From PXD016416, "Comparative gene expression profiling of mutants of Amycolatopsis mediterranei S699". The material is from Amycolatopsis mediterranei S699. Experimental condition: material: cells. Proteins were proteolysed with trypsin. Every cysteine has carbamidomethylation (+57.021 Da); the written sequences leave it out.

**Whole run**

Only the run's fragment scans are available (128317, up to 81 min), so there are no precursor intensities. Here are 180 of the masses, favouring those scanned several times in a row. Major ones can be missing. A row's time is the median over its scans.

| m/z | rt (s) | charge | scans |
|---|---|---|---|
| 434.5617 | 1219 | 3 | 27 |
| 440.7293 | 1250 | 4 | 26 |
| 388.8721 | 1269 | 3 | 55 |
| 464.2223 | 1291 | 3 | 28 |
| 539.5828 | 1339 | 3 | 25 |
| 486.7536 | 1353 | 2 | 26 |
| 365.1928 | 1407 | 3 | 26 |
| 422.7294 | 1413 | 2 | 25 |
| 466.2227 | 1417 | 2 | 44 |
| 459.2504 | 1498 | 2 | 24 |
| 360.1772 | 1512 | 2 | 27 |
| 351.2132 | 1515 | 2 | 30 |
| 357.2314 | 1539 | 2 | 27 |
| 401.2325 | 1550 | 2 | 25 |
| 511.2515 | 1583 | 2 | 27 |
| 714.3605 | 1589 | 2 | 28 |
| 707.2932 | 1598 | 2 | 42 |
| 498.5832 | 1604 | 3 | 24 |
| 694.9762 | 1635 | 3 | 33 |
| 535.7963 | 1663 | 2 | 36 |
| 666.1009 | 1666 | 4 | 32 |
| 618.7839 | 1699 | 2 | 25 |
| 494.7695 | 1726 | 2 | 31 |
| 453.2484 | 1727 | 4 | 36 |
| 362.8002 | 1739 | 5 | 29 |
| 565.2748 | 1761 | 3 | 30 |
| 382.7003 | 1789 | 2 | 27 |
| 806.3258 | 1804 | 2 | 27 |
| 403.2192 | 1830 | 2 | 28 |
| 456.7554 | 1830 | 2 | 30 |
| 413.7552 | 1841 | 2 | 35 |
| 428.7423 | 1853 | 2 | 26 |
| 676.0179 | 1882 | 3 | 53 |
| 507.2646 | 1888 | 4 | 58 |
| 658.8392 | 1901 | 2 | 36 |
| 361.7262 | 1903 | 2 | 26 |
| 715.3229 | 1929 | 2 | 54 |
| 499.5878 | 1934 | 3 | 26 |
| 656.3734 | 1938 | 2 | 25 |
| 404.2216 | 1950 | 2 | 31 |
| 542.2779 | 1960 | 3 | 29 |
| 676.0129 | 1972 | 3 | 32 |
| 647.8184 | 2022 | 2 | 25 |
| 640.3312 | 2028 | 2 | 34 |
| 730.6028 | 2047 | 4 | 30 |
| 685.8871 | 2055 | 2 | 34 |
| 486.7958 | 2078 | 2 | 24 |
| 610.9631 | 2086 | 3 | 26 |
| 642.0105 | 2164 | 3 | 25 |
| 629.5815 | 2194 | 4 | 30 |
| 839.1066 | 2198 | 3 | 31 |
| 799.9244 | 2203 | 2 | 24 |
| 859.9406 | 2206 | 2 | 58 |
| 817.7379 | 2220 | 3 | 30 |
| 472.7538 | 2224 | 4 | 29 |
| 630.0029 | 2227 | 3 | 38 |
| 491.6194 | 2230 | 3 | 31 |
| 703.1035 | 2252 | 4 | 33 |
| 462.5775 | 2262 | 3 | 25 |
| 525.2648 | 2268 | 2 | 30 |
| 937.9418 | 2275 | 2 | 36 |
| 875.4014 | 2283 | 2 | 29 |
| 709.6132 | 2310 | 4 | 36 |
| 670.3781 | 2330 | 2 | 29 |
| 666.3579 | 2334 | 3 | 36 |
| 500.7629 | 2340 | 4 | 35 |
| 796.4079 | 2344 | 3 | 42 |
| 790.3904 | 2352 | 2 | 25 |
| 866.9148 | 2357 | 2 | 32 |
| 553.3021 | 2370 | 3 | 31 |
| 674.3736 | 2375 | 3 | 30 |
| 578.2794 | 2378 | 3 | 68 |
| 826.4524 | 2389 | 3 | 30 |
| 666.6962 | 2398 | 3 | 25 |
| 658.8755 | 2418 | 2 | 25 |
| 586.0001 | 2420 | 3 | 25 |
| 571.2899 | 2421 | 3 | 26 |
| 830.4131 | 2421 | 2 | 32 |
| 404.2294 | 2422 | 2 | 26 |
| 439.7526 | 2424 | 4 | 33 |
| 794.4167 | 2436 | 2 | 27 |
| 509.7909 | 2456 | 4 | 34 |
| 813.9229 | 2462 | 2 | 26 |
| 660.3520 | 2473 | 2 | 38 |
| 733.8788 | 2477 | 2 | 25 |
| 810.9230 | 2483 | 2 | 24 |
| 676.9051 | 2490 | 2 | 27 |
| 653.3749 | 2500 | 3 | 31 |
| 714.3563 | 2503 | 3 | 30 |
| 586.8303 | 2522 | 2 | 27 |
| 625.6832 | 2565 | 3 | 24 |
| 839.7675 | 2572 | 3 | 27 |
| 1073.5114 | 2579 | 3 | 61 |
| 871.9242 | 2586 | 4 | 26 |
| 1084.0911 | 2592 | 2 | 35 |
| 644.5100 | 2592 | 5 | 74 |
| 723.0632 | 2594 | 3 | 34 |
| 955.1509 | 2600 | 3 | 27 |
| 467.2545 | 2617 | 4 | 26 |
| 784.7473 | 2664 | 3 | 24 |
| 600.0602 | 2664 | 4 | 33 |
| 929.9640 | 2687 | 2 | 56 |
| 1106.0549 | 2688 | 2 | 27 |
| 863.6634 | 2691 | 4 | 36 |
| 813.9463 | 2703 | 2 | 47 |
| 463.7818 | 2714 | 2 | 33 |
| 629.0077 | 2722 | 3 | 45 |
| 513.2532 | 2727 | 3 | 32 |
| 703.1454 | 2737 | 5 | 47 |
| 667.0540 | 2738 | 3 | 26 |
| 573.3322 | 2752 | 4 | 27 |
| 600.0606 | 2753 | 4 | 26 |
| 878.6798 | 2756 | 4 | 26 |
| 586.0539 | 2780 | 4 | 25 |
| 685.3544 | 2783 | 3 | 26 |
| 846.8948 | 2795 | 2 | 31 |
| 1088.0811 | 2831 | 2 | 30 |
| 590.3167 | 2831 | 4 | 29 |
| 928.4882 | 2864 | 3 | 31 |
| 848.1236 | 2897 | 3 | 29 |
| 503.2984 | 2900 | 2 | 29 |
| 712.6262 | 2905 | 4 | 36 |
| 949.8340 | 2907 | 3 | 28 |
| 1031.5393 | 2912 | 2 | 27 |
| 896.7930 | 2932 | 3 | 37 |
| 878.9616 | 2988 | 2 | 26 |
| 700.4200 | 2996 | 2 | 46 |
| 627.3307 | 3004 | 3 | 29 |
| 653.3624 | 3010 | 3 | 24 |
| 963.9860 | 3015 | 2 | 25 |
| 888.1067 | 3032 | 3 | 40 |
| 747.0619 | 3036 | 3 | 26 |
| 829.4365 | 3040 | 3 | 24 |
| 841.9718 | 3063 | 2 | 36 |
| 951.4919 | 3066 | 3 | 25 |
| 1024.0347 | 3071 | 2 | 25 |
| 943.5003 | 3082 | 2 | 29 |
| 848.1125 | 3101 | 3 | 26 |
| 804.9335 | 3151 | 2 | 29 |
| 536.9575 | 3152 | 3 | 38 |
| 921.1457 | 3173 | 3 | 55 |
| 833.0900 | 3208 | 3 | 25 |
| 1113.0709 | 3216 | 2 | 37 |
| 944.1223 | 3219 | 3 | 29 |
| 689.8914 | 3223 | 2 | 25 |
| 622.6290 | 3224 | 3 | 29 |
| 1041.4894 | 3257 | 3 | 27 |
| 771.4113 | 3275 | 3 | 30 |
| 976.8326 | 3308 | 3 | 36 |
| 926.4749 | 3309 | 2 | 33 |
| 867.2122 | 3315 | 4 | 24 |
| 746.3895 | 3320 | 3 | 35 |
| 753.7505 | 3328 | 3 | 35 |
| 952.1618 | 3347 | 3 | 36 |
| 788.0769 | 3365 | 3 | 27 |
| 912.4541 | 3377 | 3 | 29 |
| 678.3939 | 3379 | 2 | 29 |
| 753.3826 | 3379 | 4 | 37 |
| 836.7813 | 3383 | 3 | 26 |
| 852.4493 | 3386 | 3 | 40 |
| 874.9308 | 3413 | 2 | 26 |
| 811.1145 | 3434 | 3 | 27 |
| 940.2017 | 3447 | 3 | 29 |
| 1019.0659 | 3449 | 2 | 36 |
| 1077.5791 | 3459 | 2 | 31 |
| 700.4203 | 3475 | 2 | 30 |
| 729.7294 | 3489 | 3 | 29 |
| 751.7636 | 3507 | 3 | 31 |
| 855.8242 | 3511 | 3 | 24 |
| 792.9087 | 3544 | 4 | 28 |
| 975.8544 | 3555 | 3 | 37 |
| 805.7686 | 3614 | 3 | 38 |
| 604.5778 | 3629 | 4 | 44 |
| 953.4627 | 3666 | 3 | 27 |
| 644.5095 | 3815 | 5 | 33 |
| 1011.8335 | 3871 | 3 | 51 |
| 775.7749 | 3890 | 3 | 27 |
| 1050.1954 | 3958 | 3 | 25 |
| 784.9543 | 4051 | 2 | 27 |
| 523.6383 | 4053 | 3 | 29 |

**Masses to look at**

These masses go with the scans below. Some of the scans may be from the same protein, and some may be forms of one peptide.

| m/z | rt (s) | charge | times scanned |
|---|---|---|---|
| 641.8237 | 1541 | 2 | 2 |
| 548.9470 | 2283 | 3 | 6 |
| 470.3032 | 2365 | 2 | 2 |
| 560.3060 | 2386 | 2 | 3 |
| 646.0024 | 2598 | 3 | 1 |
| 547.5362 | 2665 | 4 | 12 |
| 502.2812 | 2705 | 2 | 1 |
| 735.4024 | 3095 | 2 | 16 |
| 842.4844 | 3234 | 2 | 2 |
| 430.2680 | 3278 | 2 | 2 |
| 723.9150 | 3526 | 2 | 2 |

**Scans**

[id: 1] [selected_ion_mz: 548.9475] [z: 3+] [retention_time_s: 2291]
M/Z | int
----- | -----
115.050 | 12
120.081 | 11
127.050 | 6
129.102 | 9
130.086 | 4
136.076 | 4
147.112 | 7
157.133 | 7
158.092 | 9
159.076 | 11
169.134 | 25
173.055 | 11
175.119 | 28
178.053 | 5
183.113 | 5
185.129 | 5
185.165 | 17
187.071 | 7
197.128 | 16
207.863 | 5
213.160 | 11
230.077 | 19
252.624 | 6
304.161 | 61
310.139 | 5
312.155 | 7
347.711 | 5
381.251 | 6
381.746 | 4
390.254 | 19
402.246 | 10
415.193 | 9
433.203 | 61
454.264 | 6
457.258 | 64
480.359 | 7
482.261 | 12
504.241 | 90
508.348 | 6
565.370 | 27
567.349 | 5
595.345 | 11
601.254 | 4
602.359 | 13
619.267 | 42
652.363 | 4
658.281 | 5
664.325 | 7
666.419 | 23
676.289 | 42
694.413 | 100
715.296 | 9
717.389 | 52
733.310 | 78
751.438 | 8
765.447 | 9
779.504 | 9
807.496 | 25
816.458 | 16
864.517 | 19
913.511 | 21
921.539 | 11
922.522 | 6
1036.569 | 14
Top candidate: unknown
Several fragments fit a peptide of similar m/z: LAPVDSLGAVR, 2+, precursor 549.32. Ions: y1 175.12, b2 185.13, b4 381.25, y4 402.25, y6 602.36, y7 717.39, y8 816.46, y9 913.51

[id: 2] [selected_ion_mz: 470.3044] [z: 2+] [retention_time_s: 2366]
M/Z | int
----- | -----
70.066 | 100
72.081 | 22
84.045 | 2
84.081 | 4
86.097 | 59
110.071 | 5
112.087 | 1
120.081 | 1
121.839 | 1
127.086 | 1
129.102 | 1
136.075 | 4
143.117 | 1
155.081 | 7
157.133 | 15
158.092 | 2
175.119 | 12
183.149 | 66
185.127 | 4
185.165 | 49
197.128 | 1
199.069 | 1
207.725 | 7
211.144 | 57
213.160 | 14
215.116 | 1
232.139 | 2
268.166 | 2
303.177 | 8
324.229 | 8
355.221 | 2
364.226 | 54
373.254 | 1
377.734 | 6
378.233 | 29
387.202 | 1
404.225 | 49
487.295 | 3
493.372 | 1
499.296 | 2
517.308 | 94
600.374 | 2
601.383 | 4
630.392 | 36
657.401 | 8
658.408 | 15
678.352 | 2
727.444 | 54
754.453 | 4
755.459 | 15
Top candidate: LVPLITAGR
Posterior probability: 99%
Protein: Uncharacterized protein (RAM_39465, A0A9R0P539)
Peak annotations: P immonium 70.07, V immonium 72.08, L/I immonium 86.10, R-NH3 immonium 112.09, y1-NH3 158.09, y1 175.12, PL-CO internal 183.15, a2 185.17, VP internal 197.13, PL internal 211.14, b2 213.16, y2-NH3 215.12, y2 232.14, y3 303.18, PLI internal 324.23, y7-H2O++ 355.22, y7++ 364.23, y4-NH3 387.20, y4 404.23, y5-H2O 499.30, y5 517.31, y6 630.39, y7 727.44

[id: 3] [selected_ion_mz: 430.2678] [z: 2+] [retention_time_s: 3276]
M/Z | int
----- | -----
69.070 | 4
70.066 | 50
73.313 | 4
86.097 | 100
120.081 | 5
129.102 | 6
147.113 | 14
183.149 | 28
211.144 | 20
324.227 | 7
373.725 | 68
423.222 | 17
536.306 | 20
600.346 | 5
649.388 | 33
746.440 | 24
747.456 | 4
Top candidate: IPLLFEK
Posterior probability: 99%
Protein: Thioesterase family protein (RAM_35030, A0A9R0UC26)
Peak annotations: P immonium 70.07, L/I immonium 86.10, F immonium 120.08, y1-H2O 129.10, y1 147.11, a2 183.15, b2 211.14, b3 324.23, y6++ 373.73, y3 423.22, y4 536.31, y5 649.39, y6 746.44

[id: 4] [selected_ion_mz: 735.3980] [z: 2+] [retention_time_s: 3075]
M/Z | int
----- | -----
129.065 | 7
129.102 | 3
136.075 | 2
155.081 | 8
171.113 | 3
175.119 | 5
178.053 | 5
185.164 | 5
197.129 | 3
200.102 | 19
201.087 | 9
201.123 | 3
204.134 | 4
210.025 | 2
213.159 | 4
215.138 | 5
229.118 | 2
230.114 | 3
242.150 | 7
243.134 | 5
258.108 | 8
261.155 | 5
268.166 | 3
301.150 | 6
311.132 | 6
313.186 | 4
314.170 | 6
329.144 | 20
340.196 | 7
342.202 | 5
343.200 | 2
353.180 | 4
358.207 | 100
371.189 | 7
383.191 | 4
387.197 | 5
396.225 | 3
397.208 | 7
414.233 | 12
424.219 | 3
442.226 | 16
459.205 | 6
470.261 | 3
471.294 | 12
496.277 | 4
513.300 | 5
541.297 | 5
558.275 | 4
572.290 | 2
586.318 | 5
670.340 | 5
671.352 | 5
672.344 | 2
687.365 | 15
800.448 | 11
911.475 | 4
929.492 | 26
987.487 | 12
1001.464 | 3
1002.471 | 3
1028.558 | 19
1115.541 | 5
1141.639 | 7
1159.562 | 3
Top candidate: AGAELVEITDIPGGK
Posterior probability: 99%
Protein: Nodulation protein N (RAM_15975, A0A9R0U8I5)
Peak annotations: b2 129.07, y1-H2O 129.10, PG internal 155.08, LV-CO internal 185.16, IT-H2O internal 197.13, b3 200.10, AE internal 201.09, VE-CO internal 201.12, y2 204.13, LV internal 213.16, IT internal 215.14, VE internal 229.12, EL internal 243.13, GAE internal 258.11, y3 261.16, IPG internal 268.17, a4 301.15, b4-H2O 311.13, AEL internal 314.17, b4 329.14, y4-H2O 340.20, ELV internal 342.20, y4 358.21, GAEL internal 371.19, DIPG internal 383.19, a5 414.23, b5-H2O 424.22, b5 442.23, EITD internal 459.21, y5 471.29, a6 513.30, b6 541.30, y6 586.32, b7 670.34, y7 687.37, y8 800.45, y9-H2O 911.48, y9 929.49, y10 1028.56, y11 1141.64

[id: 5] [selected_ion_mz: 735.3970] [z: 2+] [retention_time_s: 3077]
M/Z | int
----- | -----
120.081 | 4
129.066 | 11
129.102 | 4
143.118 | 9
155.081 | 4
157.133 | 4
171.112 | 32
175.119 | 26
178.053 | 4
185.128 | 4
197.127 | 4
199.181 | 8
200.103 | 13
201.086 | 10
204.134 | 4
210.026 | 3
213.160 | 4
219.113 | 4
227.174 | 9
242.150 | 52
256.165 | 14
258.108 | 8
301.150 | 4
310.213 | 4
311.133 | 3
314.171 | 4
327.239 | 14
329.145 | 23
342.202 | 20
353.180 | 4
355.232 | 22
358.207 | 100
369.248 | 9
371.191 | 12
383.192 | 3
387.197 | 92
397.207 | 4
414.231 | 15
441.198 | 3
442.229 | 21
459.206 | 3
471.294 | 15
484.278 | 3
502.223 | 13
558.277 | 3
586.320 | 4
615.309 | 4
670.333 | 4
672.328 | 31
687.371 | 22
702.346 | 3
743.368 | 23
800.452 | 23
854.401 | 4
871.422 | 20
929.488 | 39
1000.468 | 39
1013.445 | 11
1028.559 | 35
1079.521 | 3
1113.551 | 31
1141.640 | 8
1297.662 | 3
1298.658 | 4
The same precursor as scan 4 and at about the same time. Shared peaks include that scan's y4, y5, y6, y7, y8, y9, y10 and y11.
Top candidate: AGAELVEITDIPGGK
Posterior probability: 99%
Protein: Nodulation protein N (RAM_15975, A0A9R0U8I5)
Peak annotations: b2 129.07, y1-H2O 129.10, b3 200.10, y2 204.13, GAE internal 258.11, a4 301.15, b4-H2O 311.13, AEL internal 314.17, b4 329.15, ELV internal 342.20, y4 358.21, GAEL internal 371.19, DIPG internal 383.19, a5 414.23, b5 442.23, EITD internal 459.21, y5 471.29, y6 586.32, b7 670.33, y7 687.37, y8 800.45, y9 929.49, y10 1028.56, y11 1141.64
Probable co-eluting peptide: VAALLEQAGIDPDR, 2+, precursor 734.39. Ions: b2 171.11, y1 175.12, b3 242.15, b4 355.23, y3 387.20, y4 502.22, y5 615.31, y6 672.33, y7 743.37, y8 871.42, y9 1000.47, y10 1113.55

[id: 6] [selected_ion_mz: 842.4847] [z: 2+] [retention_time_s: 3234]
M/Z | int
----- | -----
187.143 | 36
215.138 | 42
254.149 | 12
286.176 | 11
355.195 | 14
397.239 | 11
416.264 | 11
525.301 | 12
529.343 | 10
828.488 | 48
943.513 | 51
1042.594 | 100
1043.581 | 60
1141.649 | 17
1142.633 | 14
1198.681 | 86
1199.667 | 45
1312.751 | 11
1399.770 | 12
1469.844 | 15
Top candidate: TLASLGVVDGELLQLR
Posterior probability: 99%
Protein: Integral membrane protein (RAM_03665, A0A9R0U673)
Peak annotations: a2 187.14, b2 215.14, b3 286.18, b4-H2O 355.20, y3 416.26, b6-H2O 525.30, y4 529.34, y7 828.49, y8 943.51, y9 1042.59, y10 1141.65, y11 1198.68, y14 1469.84

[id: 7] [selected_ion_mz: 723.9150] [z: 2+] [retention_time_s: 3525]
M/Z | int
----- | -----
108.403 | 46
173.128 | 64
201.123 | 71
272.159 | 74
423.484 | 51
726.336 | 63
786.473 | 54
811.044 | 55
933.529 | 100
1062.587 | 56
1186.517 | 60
Top candidate: SLALEFVELLGGAK
Posterior probability: 90%
Protein: ABC transporter substrate-binding protein (RAM_31105, A0A9R0UBD0)
Peak annotations: a2 173.13, b2 201.12, b3 272.16, y8 786.47, y9 933.53, y10 1062.59

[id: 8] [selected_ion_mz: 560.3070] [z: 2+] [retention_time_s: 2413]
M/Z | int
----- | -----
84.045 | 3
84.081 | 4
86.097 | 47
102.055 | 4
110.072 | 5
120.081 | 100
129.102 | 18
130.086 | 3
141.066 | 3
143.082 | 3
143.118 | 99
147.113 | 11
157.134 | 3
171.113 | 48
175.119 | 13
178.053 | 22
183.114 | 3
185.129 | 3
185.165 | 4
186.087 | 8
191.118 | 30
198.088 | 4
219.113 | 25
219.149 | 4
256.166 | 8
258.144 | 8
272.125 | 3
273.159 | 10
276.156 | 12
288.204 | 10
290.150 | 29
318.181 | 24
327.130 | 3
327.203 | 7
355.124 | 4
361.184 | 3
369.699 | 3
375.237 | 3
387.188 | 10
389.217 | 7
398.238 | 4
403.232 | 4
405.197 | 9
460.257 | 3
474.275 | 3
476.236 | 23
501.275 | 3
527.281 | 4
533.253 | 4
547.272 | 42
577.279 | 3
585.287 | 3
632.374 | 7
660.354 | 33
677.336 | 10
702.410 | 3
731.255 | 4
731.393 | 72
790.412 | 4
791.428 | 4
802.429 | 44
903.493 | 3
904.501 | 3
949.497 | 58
Top candidate: AVFAALAAEEK
Posterior probability: 99%
Protein: Uncharacterized protein (RAM_39465, A0A9R0P539)
Peak annotations: E-H2O immonium 84.05, K-NH3 immonium 84.08, L/I immonium 86.10, E immonium 102.06, F immonium 120.08, y1-H2O 129.10, y1-NH3 130.09, AA internal 143.08, a2 143.12, y1 147.11, AL-CO internal 157.13, b2 171.11, AL internal 185.13, FA-CO internal 191.12, FA internal 219.11, AAL internal 256.17, y2-H2O 258.14, AAE internal 272.13, y2 276.16, FAA internal 290.15, b3 318.18, AALA internal 327.20, y3-H2O 387.19, b4 389.22, FAAL internal 403.23, y3 405.20, b5 460.26, y4 476.24, y5 547.27, y6 660.35, y7 731.39, y8 802.43, y9 949.50

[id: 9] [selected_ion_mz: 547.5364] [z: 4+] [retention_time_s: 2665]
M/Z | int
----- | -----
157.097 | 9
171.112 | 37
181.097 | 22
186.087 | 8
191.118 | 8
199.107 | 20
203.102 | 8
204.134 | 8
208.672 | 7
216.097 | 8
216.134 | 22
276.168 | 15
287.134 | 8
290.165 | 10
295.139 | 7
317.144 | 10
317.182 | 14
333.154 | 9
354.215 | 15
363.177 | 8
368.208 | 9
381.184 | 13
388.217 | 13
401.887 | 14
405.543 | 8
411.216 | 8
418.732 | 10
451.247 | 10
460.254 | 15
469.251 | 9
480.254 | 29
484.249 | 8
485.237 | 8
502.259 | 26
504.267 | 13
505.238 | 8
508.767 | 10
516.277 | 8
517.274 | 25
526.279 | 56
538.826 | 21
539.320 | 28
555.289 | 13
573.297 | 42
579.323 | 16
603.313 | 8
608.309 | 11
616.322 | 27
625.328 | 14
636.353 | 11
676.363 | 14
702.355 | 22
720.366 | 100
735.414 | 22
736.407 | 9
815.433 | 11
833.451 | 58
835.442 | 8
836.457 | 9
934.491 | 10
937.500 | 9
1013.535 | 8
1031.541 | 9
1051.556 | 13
Top candidate: none found

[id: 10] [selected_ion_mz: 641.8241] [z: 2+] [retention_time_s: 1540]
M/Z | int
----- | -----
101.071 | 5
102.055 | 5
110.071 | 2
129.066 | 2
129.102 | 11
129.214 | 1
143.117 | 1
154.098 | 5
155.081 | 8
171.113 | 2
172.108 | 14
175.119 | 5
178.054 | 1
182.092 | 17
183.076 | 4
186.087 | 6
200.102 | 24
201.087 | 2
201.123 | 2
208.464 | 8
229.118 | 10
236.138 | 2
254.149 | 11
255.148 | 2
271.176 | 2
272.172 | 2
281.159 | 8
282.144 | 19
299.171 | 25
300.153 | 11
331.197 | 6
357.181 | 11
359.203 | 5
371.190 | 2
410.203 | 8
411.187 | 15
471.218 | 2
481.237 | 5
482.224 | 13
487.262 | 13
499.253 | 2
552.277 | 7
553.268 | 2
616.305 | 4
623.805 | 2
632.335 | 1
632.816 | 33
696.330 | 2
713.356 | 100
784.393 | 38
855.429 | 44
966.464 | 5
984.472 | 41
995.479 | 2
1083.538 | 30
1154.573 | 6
Top candidate: QAVEAAPEGASPR
Posterior probability: 99%
Protein: TetR family transcriptional regulator (RAM_07295, A0A9R0NSR0)
Peak annotations: a1 101.07, E immonium 102.06, GA internal 129.07, AV-CO internal 143.12, AV internal 171.11, a2 172.11, y1 175.12, b2-H2O 182.09, b2-NH3 183.08, b2 200.10, EA internal 201.09, VE-CO internal 201.12, VE internal 229.12, y2-NH3 255.15, a3 271.18, y2 272.17, b3-H2O 281.16, b3-NH3 282.14, b3 299.17, AVE internal 300.15, y7++ 357.18, y3 359.20, AVEA internal 371.19, b4-H2O 410.20, b4-NH3 411.19, b5-H2O 481.24, b5-NH3 482.22, y5 487.26, b5 499.25, b6-H2O 552.28, y6 616.31, precursor-H2O++ 632.82, y7-NH3 696.33, y7 713.36, y8 784.39, y9 855.43, y10-H2O 966.46, y10 984.47, y11 1083.54, y12 1154.57

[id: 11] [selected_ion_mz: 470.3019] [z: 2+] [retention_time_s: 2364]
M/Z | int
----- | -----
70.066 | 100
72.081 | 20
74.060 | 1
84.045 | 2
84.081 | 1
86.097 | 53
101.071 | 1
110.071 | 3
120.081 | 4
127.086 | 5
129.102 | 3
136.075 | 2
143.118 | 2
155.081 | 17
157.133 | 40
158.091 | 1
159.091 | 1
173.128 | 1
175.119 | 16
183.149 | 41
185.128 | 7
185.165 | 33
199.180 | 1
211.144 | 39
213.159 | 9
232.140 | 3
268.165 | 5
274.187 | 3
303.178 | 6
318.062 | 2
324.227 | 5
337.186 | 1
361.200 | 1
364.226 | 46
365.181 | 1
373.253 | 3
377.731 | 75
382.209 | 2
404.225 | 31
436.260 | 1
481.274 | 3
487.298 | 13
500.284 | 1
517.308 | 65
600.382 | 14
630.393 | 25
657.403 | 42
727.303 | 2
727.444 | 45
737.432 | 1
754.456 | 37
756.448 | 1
The same precursor as scan 2 and at about the same time. Shared peaks include that scan's y1, y2, y3, y4, y5, y6, y7 and y7++.
Top candidate: LVPLITAGR
Posterior probability: 99%
Protein: Uncharacterized protein (RAM_39465, A0A9R0P539)
Peak annotations: P immonium 70.07, V immonium 72.08, T immonium 74.06, L/I immonium 86.10, y1-NH3 158.09, y1 175.12, PL-CO internal 183.15, a2 185.17, PL internal 211.14, b2 213.16, y2 232.14, y3 303.18, PLI internal 324.23, y7++ 364.23, y4 404.23, y5-NH3 500.28, y5 517.31, y6 630.39, y7 727.44

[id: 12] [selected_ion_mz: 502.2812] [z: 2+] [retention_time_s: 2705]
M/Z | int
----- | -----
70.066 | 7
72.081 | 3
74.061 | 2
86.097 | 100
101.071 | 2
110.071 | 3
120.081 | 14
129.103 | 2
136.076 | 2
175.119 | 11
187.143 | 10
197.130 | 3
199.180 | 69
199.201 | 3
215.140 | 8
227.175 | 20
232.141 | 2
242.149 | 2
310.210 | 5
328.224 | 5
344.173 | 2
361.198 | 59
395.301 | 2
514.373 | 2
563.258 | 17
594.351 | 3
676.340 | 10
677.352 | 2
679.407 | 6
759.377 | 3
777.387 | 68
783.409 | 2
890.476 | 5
Top candidate: LITLSDWR
Posterior probability: 99%
Protein: Uncharacterized protein (RAM_39465, A0A9R0P539)
Peak annotations: T immonium 74.06, L/I immonium 86.10, y1 175.12, IT-CO internal 187.14, IT-H2O internal 197.13, a2 199.18, IT internal 215.14, b2 227.18, b3-H2O 310.21, b3 328.22, y2-NH3 344.17, y2 361.20, y4 563.26, y5 676.34, y6-H2O 759.38, y6 777.39, y7 890.48

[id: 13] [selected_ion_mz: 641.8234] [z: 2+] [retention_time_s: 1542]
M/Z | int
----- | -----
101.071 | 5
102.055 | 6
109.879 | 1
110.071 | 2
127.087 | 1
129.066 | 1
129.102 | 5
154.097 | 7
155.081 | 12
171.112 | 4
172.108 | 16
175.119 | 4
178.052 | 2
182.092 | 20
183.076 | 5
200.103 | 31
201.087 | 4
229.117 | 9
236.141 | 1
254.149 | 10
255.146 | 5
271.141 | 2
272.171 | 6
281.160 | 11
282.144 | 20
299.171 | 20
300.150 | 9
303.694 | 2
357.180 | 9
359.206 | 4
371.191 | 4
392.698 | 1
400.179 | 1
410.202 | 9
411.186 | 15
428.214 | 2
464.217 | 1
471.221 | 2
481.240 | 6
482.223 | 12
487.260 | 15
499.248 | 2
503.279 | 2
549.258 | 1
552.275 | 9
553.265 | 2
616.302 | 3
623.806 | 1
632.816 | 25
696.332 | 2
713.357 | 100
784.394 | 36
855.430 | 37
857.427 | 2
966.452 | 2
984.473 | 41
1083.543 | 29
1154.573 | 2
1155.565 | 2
The same precursor as scan 10 and at about the same time. The peaks in common include that scan's y6, y7, y7++, y8, y9, y10, y11 and y12.
Top candidate: QAVEAAPEGASPR
Posterior probability: 99%
Protein: TetR family transcriptional regulator (RAM_07295, A0A9R0NSR0)
Peak annotations: a1 101.07, E immonium 102.06, GA internal 129.07, AV internal 171.11, a2 172.11, y1 175.12, b2-H2O 182.09, b2-NH3 183.08, b2 200.10, EA internal 201.09, VE internal 229.12, y2-NH3 255.15, y2 272.17, b3-H2O 281.16, b3-NH3 282.14, b3 299.17, y7++ 357.18, y3 359.21, AVEA internal 371.19, y8++ 392.70, b4-H2O 410.20, b4-NH3 411.19, b4 428.21, b5-H2O 481.24, b5-NH3 482.22, y5 487.26, b5 499.25, b6-H2O 552.28, b6-NH3 553.27, y6 616.30, precursor-H2O++ 632.82, y7-NH3 696.33, y7 713.36, y8 784.39, y9 855.43, y10 984.47, y11 1083.54, y12 1154.57

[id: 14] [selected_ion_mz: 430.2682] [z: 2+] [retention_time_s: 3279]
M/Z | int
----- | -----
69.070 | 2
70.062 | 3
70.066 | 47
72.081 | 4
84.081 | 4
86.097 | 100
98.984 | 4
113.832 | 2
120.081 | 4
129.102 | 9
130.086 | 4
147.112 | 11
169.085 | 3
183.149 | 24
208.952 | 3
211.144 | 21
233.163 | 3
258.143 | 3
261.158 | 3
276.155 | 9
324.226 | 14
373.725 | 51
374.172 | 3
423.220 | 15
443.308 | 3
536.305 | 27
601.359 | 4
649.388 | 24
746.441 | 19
Same precursor as scan 3 and at about the same time. The peaks in common include that scan's b2, b3, y1, y3, y4, y5, y6 and y6++.
Top candidate: IPLLFEK
Posterior probability: 99%
Protein: Thioesterase family protein (RAM_35030, A0A9R0UC26)
Peak annotations: P immonium 70.07, K-NH3 immonium 84.08, L/I immonium 86.10, F immonium 120.08, y1-H2O 129.10, y1-NH3 130.09, y1 147.11, a2 183.15, b2 211.14, LF-CO internal 233.16, y2-H2O 258.14, LF internal 261.16, y2 276.16, b3 324.23, y6++ 373.73, y3 423.22, y4 536.31, y5 649.39, y6 746.44

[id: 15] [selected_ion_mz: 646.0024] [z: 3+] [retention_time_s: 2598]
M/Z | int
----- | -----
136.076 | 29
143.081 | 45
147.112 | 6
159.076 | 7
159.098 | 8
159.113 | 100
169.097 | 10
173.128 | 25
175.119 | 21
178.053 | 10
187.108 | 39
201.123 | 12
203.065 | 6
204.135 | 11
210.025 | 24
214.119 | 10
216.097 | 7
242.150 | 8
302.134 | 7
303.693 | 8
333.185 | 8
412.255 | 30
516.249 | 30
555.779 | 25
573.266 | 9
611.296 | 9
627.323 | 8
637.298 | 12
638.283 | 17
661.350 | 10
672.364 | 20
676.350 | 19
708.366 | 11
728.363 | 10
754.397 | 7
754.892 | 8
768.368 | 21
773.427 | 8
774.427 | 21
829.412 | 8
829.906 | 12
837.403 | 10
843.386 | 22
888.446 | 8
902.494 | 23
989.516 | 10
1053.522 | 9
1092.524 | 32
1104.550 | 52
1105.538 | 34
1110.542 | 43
Top candidate: AAASQGVLQGPLDTATHNGK
Posterior probability: 99%
Protein: Sugar ABC transporter periplasmic protein (RAM_05490, A0A9R0NS19)
Peak annotations: b2 143.08, y1 147.11, y2-NH3 187.11, y2 204.14, b3 214.12, y11++ 555.78, y12-NH3++ 611.30, y6 627.32, y13++ 676.35, y7 728.36, y15++ 754.40, y15++ isotope 754.89, y8 843.39, y18-H2O++ 888.45, y10 1053.52, y11-H2O 1092.52, y11 1110.54

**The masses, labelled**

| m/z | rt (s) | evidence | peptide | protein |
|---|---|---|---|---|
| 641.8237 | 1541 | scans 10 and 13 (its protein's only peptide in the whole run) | QAVEAAPEGASPR | TetR family transcriptional regulator (A0A9R0NSR0) (rests on one peptide) |
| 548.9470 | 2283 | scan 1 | unassigned | - |
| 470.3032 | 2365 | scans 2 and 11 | LVPLITAGR | Uncharacterized protein (A0A9R0P539) |
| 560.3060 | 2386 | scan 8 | AVFAALAAEEK | Uncharacterized protein (A0A9R0P539) |
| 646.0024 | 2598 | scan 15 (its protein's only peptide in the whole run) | AAASQGVLQGPLDTATHNGK | Sugar ABC transporter periplasmic protein (A0A9R0NS19) (rests on one peptide) |
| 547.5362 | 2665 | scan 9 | unassigned | - |
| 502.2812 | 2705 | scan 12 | LITLSDWR | Uncharacterized protein (A0A9R0P539) |
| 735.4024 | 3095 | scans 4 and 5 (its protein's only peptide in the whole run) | AGAELVEITDIPGGK | Nodulation protein N (A0A9R0U8I5) (rests on one peptide) |
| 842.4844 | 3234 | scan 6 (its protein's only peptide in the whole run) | TLASLGVVDGELLQLR | Integral membrane protein (A0A9R0U673) (rests on one peptide) |
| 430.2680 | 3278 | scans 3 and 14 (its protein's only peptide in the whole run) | IPLLFEK | Thioesterase family protein (A0A9R0UC26) (rests on one peptide) |
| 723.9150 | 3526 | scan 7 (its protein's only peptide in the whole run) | SLALEFVELLGGAK | ABC transporter substrate-binding protein (A0A9R0UBD0) (rests on one peptide) |

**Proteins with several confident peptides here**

- Scans 2, 8, 11 and 12: 3 peptides of Uncharacterized protein (RAM_39465, A0A9R0P539). These scans cover residues 25-33 and 37-55 of its 218 residues.